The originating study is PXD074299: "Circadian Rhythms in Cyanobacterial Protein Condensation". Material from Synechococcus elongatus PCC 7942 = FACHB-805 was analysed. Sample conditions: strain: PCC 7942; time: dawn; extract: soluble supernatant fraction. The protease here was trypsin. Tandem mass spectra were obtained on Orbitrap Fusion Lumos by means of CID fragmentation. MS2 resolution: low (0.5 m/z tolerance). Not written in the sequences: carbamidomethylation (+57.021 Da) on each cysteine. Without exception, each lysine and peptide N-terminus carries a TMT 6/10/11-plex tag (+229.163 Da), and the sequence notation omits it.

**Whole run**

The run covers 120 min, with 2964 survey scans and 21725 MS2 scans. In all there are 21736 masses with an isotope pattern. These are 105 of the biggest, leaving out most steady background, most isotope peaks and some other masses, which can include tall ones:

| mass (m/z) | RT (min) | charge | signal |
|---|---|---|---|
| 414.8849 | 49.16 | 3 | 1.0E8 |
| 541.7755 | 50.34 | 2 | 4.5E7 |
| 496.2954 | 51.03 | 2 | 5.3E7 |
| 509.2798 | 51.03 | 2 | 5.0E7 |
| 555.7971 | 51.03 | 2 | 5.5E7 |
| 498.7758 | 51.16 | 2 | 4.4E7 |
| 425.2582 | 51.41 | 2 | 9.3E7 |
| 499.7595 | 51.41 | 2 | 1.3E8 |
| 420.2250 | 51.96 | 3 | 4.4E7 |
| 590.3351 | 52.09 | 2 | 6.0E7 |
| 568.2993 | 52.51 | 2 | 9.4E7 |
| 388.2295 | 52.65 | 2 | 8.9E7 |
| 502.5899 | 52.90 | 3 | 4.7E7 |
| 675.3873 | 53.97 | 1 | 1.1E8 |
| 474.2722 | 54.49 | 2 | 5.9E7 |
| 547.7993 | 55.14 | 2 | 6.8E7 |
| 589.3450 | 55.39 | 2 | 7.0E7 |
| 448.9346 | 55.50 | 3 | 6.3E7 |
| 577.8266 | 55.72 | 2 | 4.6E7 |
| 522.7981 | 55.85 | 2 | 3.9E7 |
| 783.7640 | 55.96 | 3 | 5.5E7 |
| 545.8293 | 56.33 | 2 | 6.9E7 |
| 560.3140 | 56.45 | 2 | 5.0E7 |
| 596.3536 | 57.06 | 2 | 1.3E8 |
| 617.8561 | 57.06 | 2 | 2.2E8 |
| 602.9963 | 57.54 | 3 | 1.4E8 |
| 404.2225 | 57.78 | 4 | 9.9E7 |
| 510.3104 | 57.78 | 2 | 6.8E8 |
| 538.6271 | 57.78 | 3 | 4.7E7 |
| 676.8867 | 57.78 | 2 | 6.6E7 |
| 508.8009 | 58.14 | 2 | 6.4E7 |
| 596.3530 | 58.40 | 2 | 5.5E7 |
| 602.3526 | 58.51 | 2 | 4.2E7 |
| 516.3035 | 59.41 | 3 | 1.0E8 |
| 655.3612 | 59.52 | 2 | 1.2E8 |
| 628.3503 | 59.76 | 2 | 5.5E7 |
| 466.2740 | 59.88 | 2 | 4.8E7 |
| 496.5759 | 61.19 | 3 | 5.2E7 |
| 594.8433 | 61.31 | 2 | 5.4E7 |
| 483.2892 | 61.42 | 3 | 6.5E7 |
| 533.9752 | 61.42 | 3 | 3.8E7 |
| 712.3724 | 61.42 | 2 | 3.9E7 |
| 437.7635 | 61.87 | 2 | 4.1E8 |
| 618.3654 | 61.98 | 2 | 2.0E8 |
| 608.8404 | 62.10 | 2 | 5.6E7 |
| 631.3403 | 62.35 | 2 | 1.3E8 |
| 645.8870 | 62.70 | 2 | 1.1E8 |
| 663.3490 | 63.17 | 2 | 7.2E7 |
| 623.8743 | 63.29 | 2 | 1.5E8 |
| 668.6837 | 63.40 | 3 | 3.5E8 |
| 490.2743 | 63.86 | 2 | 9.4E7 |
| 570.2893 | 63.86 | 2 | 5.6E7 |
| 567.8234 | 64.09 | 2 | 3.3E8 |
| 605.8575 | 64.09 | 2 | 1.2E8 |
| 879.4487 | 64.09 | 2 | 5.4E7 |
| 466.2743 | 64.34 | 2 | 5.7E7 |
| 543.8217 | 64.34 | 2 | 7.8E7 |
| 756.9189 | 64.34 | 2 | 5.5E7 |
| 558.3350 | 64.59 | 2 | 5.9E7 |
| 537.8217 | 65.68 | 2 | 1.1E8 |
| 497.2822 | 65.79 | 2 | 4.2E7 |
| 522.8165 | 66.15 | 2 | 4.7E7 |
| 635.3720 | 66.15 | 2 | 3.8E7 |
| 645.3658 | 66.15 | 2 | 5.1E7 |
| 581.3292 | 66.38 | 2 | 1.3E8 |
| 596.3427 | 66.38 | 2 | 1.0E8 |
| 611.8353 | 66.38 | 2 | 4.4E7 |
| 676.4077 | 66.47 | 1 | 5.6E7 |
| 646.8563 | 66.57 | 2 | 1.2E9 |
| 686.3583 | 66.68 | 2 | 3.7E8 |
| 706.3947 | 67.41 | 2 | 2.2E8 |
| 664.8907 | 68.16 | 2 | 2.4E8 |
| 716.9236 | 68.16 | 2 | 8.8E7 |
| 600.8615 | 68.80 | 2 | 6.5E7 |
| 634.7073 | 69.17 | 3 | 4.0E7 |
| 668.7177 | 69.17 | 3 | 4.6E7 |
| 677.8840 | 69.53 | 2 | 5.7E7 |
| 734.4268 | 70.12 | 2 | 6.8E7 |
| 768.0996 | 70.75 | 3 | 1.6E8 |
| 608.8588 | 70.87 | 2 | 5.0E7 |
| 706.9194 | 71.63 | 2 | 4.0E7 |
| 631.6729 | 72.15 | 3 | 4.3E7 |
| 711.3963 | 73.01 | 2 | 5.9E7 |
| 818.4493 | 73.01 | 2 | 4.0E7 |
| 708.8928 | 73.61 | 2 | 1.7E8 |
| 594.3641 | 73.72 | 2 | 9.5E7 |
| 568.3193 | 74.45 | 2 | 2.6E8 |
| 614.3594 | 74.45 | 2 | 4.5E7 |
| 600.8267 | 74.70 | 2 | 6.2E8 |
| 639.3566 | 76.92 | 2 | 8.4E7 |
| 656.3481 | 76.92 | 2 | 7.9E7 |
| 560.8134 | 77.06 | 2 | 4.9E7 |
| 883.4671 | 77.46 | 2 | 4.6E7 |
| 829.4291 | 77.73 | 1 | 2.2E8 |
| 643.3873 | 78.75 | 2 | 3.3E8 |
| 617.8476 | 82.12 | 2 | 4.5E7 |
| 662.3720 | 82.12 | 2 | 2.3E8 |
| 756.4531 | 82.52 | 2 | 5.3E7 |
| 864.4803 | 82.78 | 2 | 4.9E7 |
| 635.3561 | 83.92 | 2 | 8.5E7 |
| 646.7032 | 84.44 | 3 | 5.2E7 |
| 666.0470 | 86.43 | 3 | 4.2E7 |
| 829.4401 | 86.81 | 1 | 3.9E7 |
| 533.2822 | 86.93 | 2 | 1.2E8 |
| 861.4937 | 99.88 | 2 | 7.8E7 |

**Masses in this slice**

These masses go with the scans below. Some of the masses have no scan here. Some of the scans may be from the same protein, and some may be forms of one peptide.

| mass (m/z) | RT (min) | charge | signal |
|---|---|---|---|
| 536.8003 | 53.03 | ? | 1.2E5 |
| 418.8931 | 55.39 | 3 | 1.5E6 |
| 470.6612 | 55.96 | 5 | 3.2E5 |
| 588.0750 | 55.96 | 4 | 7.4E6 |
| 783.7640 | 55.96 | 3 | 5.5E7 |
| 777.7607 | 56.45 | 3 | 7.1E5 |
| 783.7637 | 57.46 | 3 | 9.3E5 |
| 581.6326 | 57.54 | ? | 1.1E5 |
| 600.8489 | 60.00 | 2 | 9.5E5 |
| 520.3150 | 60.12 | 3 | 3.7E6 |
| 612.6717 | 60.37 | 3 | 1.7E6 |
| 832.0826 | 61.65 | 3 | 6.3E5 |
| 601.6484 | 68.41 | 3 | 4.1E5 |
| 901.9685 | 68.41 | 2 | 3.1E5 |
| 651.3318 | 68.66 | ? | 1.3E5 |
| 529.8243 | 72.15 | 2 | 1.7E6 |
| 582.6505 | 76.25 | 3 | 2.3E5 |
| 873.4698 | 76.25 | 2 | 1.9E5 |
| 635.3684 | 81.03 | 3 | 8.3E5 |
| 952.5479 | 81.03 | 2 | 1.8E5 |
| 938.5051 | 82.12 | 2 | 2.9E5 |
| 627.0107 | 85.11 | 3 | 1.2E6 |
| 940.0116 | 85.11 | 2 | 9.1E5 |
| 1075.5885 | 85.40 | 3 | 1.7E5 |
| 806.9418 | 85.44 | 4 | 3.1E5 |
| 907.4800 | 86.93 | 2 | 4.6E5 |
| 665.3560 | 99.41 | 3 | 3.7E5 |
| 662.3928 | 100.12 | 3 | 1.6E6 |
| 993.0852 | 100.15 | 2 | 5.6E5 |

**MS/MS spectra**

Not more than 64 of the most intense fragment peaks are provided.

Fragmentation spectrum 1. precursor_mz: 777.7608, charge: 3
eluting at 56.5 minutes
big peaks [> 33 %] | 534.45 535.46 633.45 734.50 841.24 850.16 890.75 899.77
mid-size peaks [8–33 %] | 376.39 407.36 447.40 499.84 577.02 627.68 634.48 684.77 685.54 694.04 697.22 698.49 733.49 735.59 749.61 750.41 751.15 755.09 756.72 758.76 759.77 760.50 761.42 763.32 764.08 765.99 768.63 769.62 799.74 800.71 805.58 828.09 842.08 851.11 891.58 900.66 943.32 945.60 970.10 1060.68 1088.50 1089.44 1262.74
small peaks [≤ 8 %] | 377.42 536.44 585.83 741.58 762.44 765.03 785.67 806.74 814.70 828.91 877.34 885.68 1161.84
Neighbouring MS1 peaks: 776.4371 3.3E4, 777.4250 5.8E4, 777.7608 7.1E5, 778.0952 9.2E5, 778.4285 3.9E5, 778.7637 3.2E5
Candidates, best first:
1. RGQIEGQATTN(-nh3)GTATVSAK	fair
Annotation: y1 (376.39), y2 (447.40), y3 (534.45), y4 (633.45), y5 (734.50), y6 (805.58), y9 (1060.68), y10 (1161.84), y11 (1262.74), b5(2+) (407.36), b7(2+) (499.84), b9(2+) (585.83), b13(2+) (764.08), b14(2+) (799.74), b15(2+) (850.16), b16(2+) (899.77), b17(2+) (943.32), y14-H2O(2+) (751.15), b9-H2O(2+) (577.02), b13-H2O(2+) (755.09), b15-H2O(2+) (841.24), b16-H2O(2+) (890.75), y3 isotope (535.46), y4 isotope (634.48), y5 isotope (735.59), y6 isotope (806.74)

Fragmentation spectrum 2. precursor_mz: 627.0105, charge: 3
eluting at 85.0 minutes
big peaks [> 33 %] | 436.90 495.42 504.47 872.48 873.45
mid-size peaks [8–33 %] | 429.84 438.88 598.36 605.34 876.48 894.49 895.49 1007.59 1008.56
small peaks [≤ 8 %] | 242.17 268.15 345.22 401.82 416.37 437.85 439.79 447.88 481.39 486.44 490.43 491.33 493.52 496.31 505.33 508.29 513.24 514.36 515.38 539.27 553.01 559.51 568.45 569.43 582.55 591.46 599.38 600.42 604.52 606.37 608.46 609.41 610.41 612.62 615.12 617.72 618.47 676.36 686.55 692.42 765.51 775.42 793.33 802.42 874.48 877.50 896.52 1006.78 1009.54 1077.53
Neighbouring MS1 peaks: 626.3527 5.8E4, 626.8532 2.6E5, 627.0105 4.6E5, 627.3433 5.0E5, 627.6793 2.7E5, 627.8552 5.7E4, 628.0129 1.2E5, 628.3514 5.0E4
Candidates, best first:
1. SDLFTTIPVAPEGFR	firm
Annotation: y5 (605.34), y6 (676.36), y8 (872.48), y8(2+) (436.90), y9(2+) (493.52), b6 (894.49), b7 (1007.59), b7(2+) (504.47), b6-H2O (876.48), b7-H2O(2+) (495.42), y5 isotope (606.37), y8 isotope (873.45), b6-H2O isotope (877.50), b6 isotope (895.49), b7 isotope (1008.56)

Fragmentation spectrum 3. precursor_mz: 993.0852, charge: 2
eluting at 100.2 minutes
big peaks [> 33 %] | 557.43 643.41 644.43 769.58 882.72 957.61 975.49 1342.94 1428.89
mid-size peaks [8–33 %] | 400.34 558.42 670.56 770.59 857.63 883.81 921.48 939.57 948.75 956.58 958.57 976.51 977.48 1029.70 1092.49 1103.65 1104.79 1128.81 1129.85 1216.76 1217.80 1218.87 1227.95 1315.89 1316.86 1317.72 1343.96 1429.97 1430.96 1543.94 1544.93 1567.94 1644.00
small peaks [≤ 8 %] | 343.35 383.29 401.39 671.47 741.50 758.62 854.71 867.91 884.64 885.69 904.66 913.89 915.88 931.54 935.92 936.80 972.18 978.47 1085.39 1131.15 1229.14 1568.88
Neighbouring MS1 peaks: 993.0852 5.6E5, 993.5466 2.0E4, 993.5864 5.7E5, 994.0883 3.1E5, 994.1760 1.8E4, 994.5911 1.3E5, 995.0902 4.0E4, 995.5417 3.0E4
Candidates, best first:
1. IVDLVLFVVDGSVPAGR	firm
Annotation: y4 (400.34), y7 (643.41), y8 (758.62), y9 (857.63), y10 (956.58), y11 (1103.65), y12 (1216.76), y13 (1315.89), y14 (1428.89), y15 (1543.94), b1 (343.35), b3 (557.43), b4 (670.56), b5 (769.58), b6 (882.72), b7 (1029.70), b8 (1128.81), b9 (1227.95), b10 (1342.94), y4-NH3 (383.29), y10-NH3 (939.57), b13-H2O (1567.94), a6 (854.71), b3 isotope (558.42), y7 isotope (644.43), b4 isotope (671.47), b5 isotope (770.59), b6 isotope (883.81), y11 isotope (1104.79), b8 isotope (1129.85), y12 isotope (1217.80), b9 isotope (1229.14), y13 isotope (1316.86), b10 isotope (1343.96), y14 isotope (1429.97), y15 isotope (1544.93), b13-H2O isotope (1568.88)

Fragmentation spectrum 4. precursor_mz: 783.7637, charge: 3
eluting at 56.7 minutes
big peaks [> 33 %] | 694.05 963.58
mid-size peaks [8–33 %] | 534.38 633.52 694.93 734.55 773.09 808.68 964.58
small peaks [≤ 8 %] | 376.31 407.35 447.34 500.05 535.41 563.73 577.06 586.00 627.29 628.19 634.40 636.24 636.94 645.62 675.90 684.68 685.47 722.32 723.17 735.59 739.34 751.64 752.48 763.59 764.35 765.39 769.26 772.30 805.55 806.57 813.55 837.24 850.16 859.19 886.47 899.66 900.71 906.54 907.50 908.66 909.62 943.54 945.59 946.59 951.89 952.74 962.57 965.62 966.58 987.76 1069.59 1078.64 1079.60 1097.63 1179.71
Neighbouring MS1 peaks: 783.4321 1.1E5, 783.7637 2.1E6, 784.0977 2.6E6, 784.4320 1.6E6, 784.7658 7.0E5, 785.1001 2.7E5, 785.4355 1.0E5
Candidates, best first:
1. RGQIEGQATTN(deam)GTATVSAK	firm
Annotation: y1 (376.31), y2 (447.34), y3 (534.38), y4 (633.52), y5 (734.55), y6 (805.55), y7 (906.54), y8 (963.58), y9 (1078.64), y10 (1179.71), b5 (813.55), b8 (1069.59), b9(2+) (586.00), b11(2+) (694.05), b13(2+) (773.09), b14(2+) (808.68), b16(2+) (908.66), y4 isotope (634.40), y5 isotope (735.59), y6 isotope (806.57), y7 isotope (907.50), y8 isotope (964.58), y9 isotope (1079.60)

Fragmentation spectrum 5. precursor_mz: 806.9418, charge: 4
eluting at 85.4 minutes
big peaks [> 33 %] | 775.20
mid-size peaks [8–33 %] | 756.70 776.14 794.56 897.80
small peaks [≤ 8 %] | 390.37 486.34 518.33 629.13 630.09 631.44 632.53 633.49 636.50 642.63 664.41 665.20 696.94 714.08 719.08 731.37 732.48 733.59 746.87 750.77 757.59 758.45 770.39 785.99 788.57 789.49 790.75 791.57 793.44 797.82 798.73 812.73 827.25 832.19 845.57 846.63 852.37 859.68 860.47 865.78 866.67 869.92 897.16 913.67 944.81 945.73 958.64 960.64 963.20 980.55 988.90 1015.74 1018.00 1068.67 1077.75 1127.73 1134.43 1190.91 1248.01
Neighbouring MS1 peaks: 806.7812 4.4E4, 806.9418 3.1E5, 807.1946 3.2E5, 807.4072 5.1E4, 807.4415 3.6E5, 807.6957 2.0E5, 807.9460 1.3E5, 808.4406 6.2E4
Candidates, best first:
1. KVTLQGSSSNYDSVNDLLLTLQQSR	firm
Annotation: y3 (390.37), y4 (518.33), y5 (631.44), y6 (732.48), y7 (845.57), b14(2+) (963.20), b16(2+) (1077.75), b17(2+) (1134.43), b18(2+) (1190.91), y5 isotope (632.53), y6 isotope (733.59), y7 isotope (846.63)

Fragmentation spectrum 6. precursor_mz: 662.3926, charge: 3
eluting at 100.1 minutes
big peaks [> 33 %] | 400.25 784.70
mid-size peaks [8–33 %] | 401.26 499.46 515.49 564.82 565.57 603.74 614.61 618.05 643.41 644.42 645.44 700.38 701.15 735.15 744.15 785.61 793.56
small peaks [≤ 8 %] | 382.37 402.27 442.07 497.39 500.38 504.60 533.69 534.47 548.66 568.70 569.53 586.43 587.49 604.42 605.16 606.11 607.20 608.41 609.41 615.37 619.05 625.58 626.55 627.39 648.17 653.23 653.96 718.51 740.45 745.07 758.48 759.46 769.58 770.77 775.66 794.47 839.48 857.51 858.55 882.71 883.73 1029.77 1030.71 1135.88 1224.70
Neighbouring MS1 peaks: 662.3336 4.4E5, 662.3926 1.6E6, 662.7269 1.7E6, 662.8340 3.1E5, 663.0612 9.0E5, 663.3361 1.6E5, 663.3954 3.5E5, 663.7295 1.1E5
The same neutral mass as scan 3, at another charge and at about the same time. The peaks in common include scan 3's b5, b6, b7, y4, y7, y8 and y9.
Candidates, best first:
1. IVDLVLFVVDGSVPAGR	firm
Annotation: y4 (400.25), y5 (499.46), y6 (586.43), y7 (643.41), y8 (758.48), y9 (857.51), b5 (769.58), b6 (882.71), b7 (1029.77), b7(2+) (515.49), b8(2+) (564.82), b9(2+) (614.61), b11(2+) (700.38), b12(2+) (744.15), b13(2+) (793.56), y4-H2O (382.37), y8-H2O (740.45), b12-H2O(2+) (735.15), b13-H2O(2+) (784.70), y4 isotope (401.26), y5 isotope (500.38), y6 isotope (587.49), y8 isotope (759.46), y9 isotope (858.55), b6 isotope (883.73), b7 isotope (1030.71)

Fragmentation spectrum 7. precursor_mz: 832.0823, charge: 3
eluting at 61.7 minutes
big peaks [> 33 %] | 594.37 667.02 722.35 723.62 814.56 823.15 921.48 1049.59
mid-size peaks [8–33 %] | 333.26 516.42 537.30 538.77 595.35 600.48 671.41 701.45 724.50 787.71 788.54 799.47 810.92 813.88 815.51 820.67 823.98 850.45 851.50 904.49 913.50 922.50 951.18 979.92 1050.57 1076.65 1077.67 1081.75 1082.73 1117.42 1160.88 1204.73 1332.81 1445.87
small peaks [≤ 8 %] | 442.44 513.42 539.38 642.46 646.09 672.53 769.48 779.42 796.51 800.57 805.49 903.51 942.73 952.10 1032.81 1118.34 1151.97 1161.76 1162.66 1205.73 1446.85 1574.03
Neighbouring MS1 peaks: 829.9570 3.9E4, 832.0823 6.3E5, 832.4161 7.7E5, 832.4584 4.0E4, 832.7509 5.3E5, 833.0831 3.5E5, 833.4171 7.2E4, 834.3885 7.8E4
Candidates, best first:
1. EQIAQNYQQLQAQQGGM(ox)ASR	firm
Annotation: y3 (333.26), y5 (537.30), y6 (594.37), y7 (722.35), y8 (850.45), y9 (921.48), y10 (1049.59), y12(2+) (646.09), b3 (600.48), b4 (671.41), b5 (799.47), b6 (913.50), b7 (1076.65), b8 (1204.73), b9 (1332.81), b9(2+) (667.02), b10 (1445.87), b10(2+) (723.62), b11 (1574.03), b11(2+) (787.71), b12(2+) (823.15), b14(2+) (951.18), b15(2+) (979.92), b17(2+) (1081.75), b18(2+) (1117.42), b19(2+) (1160.88), y9-NH3 (904.49), y10-H2O(2+) (516.42), y6 isotope (595.35), b4 isotope (672.53), b5 isotope (800.57), y8 isotope (851.50), y9 isotope (922.50), y10 isotope (1050.57), b7 isotope (1077.67), b8 isotope (1205.73), b10 isotope (1446.85)

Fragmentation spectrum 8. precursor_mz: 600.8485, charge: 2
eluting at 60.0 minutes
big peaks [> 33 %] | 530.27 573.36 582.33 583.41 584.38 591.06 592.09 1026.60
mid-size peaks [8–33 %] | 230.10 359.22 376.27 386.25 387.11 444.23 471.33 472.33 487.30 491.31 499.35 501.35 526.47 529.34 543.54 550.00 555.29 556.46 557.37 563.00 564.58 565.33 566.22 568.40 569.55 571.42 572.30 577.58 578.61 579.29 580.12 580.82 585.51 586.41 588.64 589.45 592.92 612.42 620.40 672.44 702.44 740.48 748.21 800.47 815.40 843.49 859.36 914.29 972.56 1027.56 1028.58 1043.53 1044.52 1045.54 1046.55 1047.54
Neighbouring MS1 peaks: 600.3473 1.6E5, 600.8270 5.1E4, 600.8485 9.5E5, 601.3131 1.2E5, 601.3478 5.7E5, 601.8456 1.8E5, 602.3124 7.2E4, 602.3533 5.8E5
Candidates, best first:
1. GVLIQGNDR	firm
Annotation: y6 (702.44), y7 (815.40), b2 (386.25), b3 (499.35), b4 (612.42), b5 (740.48), b8 (1026.60), a3 (471.33), prec-H2O(2+) (592.09), b8 isotope (1027.56)

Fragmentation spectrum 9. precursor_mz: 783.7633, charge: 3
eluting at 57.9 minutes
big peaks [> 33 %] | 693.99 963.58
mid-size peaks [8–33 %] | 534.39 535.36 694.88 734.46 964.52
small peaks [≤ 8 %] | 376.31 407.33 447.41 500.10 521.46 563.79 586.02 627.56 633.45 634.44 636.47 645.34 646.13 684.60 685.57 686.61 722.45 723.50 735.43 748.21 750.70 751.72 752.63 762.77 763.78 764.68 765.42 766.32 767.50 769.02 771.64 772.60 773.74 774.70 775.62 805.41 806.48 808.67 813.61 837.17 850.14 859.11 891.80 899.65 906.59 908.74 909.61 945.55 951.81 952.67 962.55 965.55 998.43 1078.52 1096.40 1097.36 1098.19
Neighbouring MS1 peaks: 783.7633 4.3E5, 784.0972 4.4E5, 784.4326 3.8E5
Same precursor as scan 4. Shared peaks include that scan's y1, y2, y3, y4, y5, y7, y8 and y9.
Candidates, best first:
1. RGQIEGQATTN(deam)GTATVSAK	firm
Annotation: y1 (376.31), y2 (447.41), y3 (534.39), y4 (633.45), y5 (734.46), y7 (906.59), y8 (963.58), y9 (1078.52), y14(2+) (769.02), b11(2+) (693.99), y4 isotope (634.44), y5 isotope (735.43), y8 isotope (964.52)

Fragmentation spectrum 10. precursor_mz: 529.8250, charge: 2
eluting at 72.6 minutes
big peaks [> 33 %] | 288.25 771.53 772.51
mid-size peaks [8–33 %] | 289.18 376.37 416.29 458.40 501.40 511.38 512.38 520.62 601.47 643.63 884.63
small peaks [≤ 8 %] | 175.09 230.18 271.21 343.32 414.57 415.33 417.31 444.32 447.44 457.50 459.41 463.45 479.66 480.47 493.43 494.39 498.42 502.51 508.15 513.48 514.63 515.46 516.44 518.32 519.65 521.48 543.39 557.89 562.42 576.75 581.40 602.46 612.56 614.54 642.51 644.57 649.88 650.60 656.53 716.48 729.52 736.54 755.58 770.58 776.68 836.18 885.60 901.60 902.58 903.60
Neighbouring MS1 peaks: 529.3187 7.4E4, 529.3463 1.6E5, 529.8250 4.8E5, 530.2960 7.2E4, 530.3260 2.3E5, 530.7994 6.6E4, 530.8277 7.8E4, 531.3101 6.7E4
Candidates, best first:
1. ALELDLR	tentative
Annotation: y1 (175.09), y2 (288.25), b3 (543.39), b4 (656.53), b5 (771.53), b6 (884.63), y2-NH3 (271.21), y4-H2O (498.42), prec-H2O(2+) (520.62), b5 isotope (772.51), b6 isotope (885.60)

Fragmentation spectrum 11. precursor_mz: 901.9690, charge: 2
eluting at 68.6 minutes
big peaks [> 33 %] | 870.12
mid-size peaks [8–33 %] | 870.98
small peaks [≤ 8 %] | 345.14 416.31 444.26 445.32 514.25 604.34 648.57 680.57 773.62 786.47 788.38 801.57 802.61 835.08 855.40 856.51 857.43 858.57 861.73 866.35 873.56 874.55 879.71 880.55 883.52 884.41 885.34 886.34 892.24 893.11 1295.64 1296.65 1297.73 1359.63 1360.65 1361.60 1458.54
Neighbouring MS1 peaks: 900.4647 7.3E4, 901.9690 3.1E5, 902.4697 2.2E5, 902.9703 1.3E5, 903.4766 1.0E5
Candidates, best first:
1. DVPPYM(ox)LVEGNPAR	good
Annotation: y5 (514.25), y12 (1359.63), y12(2+) (680.57), b1 (345.14), b2 (444.26), a2 (416.31), prec-H2O(2+) (893.11), b2 isotope (445.32), y12 isotope (1360.65)

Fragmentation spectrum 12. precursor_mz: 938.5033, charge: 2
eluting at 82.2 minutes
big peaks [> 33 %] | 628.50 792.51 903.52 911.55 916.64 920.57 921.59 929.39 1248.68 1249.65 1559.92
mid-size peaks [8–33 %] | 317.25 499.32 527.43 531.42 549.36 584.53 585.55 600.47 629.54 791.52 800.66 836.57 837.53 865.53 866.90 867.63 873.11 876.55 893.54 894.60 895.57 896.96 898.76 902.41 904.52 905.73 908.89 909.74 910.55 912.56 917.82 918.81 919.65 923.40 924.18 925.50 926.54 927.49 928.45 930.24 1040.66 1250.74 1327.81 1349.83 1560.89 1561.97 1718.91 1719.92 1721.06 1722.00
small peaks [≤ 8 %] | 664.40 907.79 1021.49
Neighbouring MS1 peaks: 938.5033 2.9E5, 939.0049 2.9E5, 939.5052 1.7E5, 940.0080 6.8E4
Candidates, best first:
1. SPLTPSEVSAELFNR	good
Annotation: y4 (549.36), y7 (836.57), y11 (1248.68), y12 (1349.83), y14 (1559.92), b1 (317.25), b3 (527.43), b4 (628.50), b8 (1040.66), b11 (1327.81), b11(2+) (664.40), y4-H2O (531.42), a3 (499.32), a4 (600.47), prec-H2O(2+) (929.39), b4 isotope (629.54), y7 isotope (837.53), y11 isotope (1249.65), y14 isotope (1560.89)

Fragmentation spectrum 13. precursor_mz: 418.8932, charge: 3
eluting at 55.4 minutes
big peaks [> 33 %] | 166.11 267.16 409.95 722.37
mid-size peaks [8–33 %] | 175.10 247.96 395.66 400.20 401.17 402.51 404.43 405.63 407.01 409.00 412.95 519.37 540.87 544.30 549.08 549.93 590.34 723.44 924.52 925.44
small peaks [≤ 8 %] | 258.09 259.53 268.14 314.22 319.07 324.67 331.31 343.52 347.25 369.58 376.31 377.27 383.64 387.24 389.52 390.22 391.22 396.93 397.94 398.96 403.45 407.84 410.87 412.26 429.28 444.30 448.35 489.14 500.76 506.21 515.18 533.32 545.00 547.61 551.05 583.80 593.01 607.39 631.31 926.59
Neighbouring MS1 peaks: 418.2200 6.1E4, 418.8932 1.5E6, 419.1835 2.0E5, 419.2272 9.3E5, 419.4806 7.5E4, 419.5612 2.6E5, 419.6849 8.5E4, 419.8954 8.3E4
Candidates, best first:
1. LTYDSDRR	firm
Annotation: y1 (175.10), y2 (331.31), y2(2+) (166.11), y4 (533.32), y4(2+) (267.16), y5(2+) (324.67), b2 (444.30), b3 (607.39), b4 (722.37), b5(2+) (405.63), b6 (924.52), b7(2+) (540.87), y2-NH3 (314.22), prec-H2O(3+) (412.95), b4 isotope (723.44), b6 isotope (925.44)

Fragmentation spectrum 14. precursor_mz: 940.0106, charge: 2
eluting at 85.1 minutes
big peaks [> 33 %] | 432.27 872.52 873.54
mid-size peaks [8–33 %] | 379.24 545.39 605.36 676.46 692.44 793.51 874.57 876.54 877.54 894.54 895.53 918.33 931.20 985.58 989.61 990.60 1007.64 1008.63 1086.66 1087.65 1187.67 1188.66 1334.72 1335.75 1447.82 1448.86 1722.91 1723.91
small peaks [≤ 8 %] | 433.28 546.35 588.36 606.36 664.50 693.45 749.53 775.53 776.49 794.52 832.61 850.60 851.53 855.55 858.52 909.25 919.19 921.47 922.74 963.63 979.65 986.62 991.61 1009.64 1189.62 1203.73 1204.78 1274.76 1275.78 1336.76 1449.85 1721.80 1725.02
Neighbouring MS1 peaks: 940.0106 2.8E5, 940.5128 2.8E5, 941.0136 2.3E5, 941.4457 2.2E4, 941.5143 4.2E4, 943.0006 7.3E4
Same neutral mass as scan 2, at another charge and at about the same time. Shared peaks include that scan's b6, b7, y5, y6 and y8.
Candidates, best first:
1. SDLFTTIPVAPEGFR	firm
Annotation: y3 (379.24), y5 (605.36), y6 (676.46), y8 (872.52), y9 (985.58), y10 (1086.66), y11 (1187.67), y12 (1334.72), y13 (1447.82), b2 (432.27), b3 (545.39), b4 (692.44), b5 (793.51), b6 (894.54), b7 (1007.64), b9 (1203.73), b10 (1274.76), y5-NH3 (588.36), y8-NH3 (855.55), b6-H2O (876.54), b7-H2O (989.61), a4 (664.50), a7 (979.65), prec-H2O(2+) (931.20), b2 isotope (433.28), b3 isotope (546.35), y5 isotope (606.36), b4 isotope (693.45), b5 isotope (794.52), y8 isotope (873.54), b6-H2O isotope (877.54), b6 isotope (895.53), y9 isotope (986.62), b7-H2O isotope (990.60), b7 isotope (1008.63), y10 isotope (1087.65), y11 isotope (1188.66), b9 isotope (1204.78), b10 isotope (1275.78), y12 isotope (1335.75), y13 isotope (1448.86)

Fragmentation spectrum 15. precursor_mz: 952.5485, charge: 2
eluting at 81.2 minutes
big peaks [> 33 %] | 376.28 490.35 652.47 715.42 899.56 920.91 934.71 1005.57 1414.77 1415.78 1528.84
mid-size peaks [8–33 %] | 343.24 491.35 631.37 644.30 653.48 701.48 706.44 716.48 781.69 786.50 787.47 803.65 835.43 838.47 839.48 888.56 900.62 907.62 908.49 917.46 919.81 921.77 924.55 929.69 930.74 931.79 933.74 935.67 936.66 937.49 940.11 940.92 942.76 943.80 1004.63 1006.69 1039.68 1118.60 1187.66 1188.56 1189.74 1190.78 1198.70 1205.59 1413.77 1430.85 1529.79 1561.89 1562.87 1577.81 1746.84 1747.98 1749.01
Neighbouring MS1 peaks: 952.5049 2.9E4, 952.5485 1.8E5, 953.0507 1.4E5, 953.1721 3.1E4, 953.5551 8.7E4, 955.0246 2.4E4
Candidates, best first:
1. IFPGAAIGLESQDK	firm
Annotation: y1 (376.28), y2 (491.35), y4 (706.44), y5 (835.43), y7 (1005.57), y8 (1118.60), y9 (1189.74), y12 (1414.77), y13 (1561.89), y13(2+) (781.69), b1 (343.24), b2 (490.35), b4 (644.30), b5 (715.42), b6 (786.50), b7 (899.56), b10 (1198.70), b12 (1413.77), b13 (1528.84), prec-H2O(2+) (943.80), b5 isotope (716.48), b6 isotope (787.47), b7 isotope (900.62), y7 isotope (1006.69), y9 isotope (1190.78), y12 isotope (1415.78), b13 isotope (1529.79), y13 isotope (1562.87)

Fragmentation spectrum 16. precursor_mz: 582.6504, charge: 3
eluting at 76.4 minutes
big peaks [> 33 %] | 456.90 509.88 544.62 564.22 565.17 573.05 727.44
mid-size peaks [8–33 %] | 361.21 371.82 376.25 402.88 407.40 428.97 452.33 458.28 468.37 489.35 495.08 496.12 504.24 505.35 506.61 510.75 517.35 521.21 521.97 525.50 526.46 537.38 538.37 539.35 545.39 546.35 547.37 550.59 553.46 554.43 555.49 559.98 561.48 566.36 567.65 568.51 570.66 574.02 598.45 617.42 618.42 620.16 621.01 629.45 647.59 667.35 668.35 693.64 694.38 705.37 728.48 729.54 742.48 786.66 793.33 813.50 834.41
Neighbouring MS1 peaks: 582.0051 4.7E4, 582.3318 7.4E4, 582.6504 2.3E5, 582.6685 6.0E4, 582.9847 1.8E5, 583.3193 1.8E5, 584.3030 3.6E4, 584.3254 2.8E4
Candidates, best first:
1. SQALLAVESEQWR	good
Annotation: y2 (361.21), y3 (489.35), y4 (618.42), y5 (705.37), y6 (834.41), b5 (742.48), b6 (813.50), b6(2+) (407.40), b7(2+) (456.90), b11(2+) (693.64), b12(2+) (786.66), b4 or b10(2+) (629.45)

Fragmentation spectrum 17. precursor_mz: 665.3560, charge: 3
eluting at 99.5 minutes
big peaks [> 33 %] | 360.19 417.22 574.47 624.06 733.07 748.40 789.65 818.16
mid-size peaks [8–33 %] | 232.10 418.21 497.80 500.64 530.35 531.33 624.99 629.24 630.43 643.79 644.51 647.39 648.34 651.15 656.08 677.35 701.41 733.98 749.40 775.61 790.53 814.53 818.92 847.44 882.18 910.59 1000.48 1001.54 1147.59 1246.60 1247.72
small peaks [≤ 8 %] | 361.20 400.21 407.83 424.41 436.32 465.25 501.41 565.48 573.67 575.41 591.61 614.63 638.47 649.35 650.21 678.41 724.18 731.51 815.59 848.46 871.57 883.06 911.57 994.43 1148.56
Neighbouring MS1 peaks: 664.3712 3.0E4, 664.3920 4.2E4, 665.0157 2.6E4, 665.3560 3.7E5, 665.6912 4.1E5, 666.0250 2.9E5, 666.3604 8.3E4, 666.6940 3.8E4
Candidates, best first:
1. GLTEALGEFVAM(ox)IGQGR	firm
Annotation: y2 (232.10), y3 (360.19), y4 (417.22), y5 (530.35), y6 (677.35), y7 (748.40), y8 (847.44), y8(2+) (424.41), y9 (994.43), y9(2+) (497.80), y12(2+) (647.39), b4 (630.43), b5 (701.41), b6 (814.53), b7 (871.57), b8 (1000.48), b8(2+) (500.64), b9 (1147.59), b9(2+) (574.47), b10 (1246.60), b10(2+) (624.06), b12(2+) (733.07), b13(2+) (789.65), b14(2+) (818.16), b15(2+) (882.18), b16(2+) (910.59), y12-H2O(2+) (638.47), b9-H2O(2+) (565.48), y3 isotope (361.20), y4 isotope (418.21), y5 isotope (531.33), y6 isotope (678.41), y7 isotope (749.40), b6 isotope (815.59), y8 isotope (848.46), b8 isotope (1001.54), b9 isotope (1148.56), b10 isotope (1247.72)

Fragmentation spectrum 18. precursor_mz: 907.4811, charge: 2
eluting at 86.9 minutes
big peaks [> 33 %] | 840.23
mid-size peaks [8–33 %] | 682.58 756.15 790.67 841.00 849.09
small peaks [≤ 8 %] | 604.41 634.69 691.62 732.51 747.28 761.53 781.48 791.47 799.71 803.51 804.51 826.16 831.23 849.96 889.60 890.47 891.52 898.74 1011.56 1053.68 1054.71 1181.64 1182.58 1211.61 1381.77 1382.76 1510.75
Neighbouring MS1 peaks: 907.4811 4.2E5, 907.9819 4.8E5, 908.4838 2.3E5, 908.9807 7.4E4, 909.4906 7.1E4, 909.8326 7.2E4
Candidates, best first:
1. QFVQASYQSLESVV	good
Annotation: b3 (604.41), b5 (803.51), b6 (890.47), b7 (1053.68), b8 (1181.64), b5 isotope (804.51), b6 isotope (891.52), b7 isotope (1054.71), b8 isotope (1182.58)

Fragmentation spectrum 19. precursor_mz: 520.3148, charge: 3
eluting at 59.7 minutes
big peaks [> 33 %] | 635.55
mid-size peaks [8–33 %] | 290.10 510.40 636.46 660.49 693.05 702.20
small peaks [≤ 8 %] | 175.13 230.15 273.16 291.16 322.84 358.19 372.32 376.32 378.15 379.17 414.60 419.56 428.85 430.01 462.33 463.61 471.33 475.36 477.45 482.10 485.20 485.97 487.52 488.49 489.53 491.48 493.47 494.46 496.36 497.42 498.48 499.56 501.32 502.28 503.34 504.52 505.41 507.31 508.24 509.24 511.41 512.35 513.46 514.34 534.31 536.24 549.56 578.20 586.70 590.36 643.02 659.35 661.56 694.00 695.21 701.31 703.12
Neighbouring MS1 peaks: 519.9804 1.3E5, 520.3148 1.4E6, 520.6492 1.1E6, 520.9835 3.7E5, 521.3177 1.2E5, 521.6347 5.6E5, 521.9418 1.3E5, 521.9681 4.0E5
Candidates, best first:
1. KGVLIQGN(deam)DR	firm
Annotation: y1 (175.13), y2 (290.10), b8(2+) (635.55), b9(2+) (693.05)

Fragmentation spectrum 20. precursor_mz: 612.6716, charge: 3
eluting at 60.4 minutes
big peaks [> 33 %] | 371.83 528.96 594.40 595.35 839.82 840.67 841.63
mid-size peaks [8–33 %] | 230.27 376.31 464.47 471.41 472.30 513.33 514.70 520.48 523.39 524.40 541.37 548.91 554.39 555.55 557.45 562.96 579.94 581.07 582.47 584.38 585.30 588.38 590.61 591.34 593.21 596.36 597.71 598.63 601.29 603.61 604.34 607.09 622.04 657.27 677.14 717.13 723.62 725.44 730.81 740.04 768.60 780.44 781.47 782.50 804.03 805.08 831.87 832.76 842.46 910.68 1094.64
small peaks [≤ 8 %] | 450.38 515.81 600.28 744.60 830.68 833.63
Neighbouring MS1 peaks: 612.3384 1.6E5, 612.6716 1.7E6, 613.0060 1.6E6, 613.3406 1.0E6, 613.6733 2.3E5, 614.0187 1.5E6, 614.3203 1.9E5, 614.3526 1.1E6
Candidates, best first:
1. AGLRDGQEGEAFK	firm
Annotation: y1 (376.31), y2 (523.39), y3 (594.40), y5 (780.44), y8 (1094.64), y11(2+) (740.04), y12(2+) (768.60), b3 (471.41), b5(2+) (371.83), b7(2+) (464.47), b8(2+) (528.96), b9(2+) (557.45), b10(2+) (622.04), b11(2+) (657.27), b5-NH3 (725.44), y2 isotope (524.40), y5 isotope (781.47)

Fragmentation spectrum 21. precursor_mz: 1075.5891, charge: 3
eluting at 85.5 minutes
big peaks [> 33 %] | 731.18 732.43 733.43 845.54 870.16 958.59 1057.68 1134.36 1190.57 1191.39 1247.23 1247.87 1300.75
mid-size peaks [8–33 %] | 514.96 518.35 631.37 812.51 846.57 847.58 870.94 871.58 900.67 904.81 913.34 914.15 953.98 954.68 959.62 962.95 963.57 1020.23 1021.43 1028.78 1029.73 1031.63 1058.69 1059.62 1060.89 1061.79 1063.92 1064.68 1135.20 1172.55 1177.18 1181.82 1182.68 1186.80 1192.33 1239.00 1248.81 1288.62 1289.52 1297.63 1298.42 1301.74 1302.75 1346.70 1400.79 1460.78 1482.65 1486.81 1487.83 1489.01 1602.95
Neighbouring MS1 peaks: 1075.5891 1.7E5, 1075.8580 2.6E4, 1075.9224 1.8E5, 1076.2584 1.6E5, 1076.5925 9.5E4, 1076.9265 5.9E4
The same neutral mass as scan 5, in a different charge state and at about the same time. The peaks in common include scan 5's b14(2+), b17(2+), b18(2+), y4, y5, y6 and y7.
Candidates, best first:
1. KVTLQGSSSNYDSVNDLLLTLQQSR	firm
Annotation: y4 (518.35), y5 (631.37), y6 (732.43), y7 (845.54), y8 (958.59), y10 (1186.80), y11 (1300.75), y13 (1486.81), b4 (900.67), b5 (1028.78), b5(2+) (514.96), b9 (1346.70), b10 (1460.78), b10(2+) (731.18), b11(2+) (812.51), b12(2+) (870.16), b14(2+) (962.95), b15(2+) (1020.23), b17(2+) (1134.36), b18(2+) (1190.57), b19(2+) (1247.23), b20(2+) (1297.63), b23(2+) (1482.65), b18-H2O(2+) (1181.82), y6 isotope (733.43), y7 isotope (846.57), y8 isotope (959.62), b5 isotope (1029.73), y11 isotope (1301.74), y13 isotope (1487.83)

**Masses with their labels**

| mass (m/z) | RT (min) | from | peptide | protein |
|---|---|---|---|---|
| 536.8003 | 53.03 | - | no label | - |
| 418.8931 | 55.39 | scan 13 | LTYDSDRR | 5'-nucleotidase (Q31Q67) |
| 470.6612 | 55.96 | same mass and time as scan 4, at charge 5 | RGQIEGQATTN(deam)GTATVSAK | fusA |
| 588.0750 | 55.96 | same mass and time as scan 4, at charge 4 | RGQIEGQATTN(deam)GTATVSAK | fusA |
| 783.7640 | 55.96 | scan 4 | RGQIEGQATTN(deam)GTATVSAK | fusA |
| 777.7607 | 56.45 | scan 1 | RGQIEGQATTN(-nh3)GTATVSAK (uncertain) | fusA, if the peptide is right |
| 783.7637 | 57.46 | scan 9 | RGQIEGQATTN(deam)GTATVSAK | fusA |
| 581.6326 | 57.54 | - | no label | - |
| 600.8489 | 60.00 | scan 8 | GVLIQGNDR | fusA |
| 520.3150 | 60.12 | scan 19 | KGVLIQGN(deam)DR | fusA |
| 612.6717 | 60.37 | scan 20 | AGLRDGQEGEAFK | Acyl-[acyl-carrier-protein]--UDP-N-acetylglucosamine O-acyltransferase (Q31PQ8) |
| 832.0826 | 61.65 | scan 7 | EQIAQNYQQLQAQQGGM(ox)ASR | Uncharacterized protein (Q31LK0) |
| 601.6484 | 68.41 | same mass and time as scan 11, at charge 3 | DVPPYM(ox)LVEGNPAR | Acyl-[acyl-carrier-protein]--UDP-N-acetylglucosamine O-acyltransferase (Q31PQ8) |
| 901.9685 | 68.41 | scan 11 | DVPPYM(ox)LVEGNPAR | Acyl-[acyl-carrier-protein]--UDP-N-acetylglucosamine O-acyltransferase (Q31PQ8) |
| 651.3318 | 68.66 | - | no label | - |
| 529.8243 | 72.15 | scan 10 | ALELDLR (uncertain) | DNA 3'-5' helicase (Q31P32), if the peptide is right |
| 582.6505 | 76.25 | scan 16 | SQALLAVESEQWR | DNA 3'-5' helicase (Q31P32) |
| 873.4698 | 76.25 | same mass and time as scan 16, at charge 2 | SQALLAVESEQWR | DNA 3'-5' helicase (Q31P32) |
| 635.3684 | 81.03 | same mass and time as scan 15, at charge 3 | IFPGAAIGLESQDK | Acyl-[acyl-carrier-protein]--UDP-N-acetylglucosamine O-acyltransferase (Q31PQ8) |
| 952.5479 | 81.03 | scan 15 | IFPGAAIGLESQDK | Acyl-[acyl-carrier-protein]--UDP-N-acetylglucosamine O-acyltransferase (Q31PQ8) |
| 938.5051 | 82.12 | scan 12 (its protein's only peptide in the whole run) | SPLTPSEVSAELFNR | Riboflavin biosynthesis protein RibD (Q31RT4) (rests on one peptide) |
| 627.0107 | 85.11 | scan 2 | SDLFTTIPVAPEGFR | era |
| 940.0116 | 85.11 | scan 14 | SDLFTTIPVAPEGFR | era |
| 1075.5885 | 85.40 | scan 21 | KVTLQGSSSNYDSVNDLLLTLQQSR | Tfp pilus assembly protein PilN-like (Q31KD7) |
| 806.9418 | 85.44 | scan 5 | KVTLQGSSSNYDSVNDLLLTLQQSR | Tfp pilus assembly protein PilN-like (Q31KD7) |
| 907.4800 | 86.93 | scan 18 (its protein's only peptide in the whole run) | QFVQASYQSLESVV | dxr (rests on one peptide) |
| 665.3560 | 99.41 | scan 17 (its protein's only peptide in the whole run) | GLTEALGEFVAM(ox)IGQGR | Uncharacterized protein SED0012 (Q8KPU6) (rests on one peptide) |
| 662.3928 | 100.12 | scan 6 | IVDLVLFVVDGSVPAGR | era |
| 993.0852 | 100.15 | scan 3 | IVDLVLFVVDGSVPAGR | era |

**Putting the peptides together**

- Scans 2, 3, 6 and 14: 2 peptides of GTPase Era (era, Q31RX7). These scans cover residues 2-16 and 96-112 of its 311 residues.
- Scans 4, 8, 9 and 19: 3 peptides of Elongation factor G (fusA, Q31PV4). These scans cover residues 246-255 and 627-645 of its 694 residues. Scan 1 may belong here too.
- Scans 11, 15 and 20: 3 peptides of Acyl-[acyl-carrier-protein]--UDP-N-acetylglucosamine O-acyltransferase (Synpcc7942_0931, Q31PQ8). These scans cover residues 59-72, 176-189 and 201-213 of its 268 residues.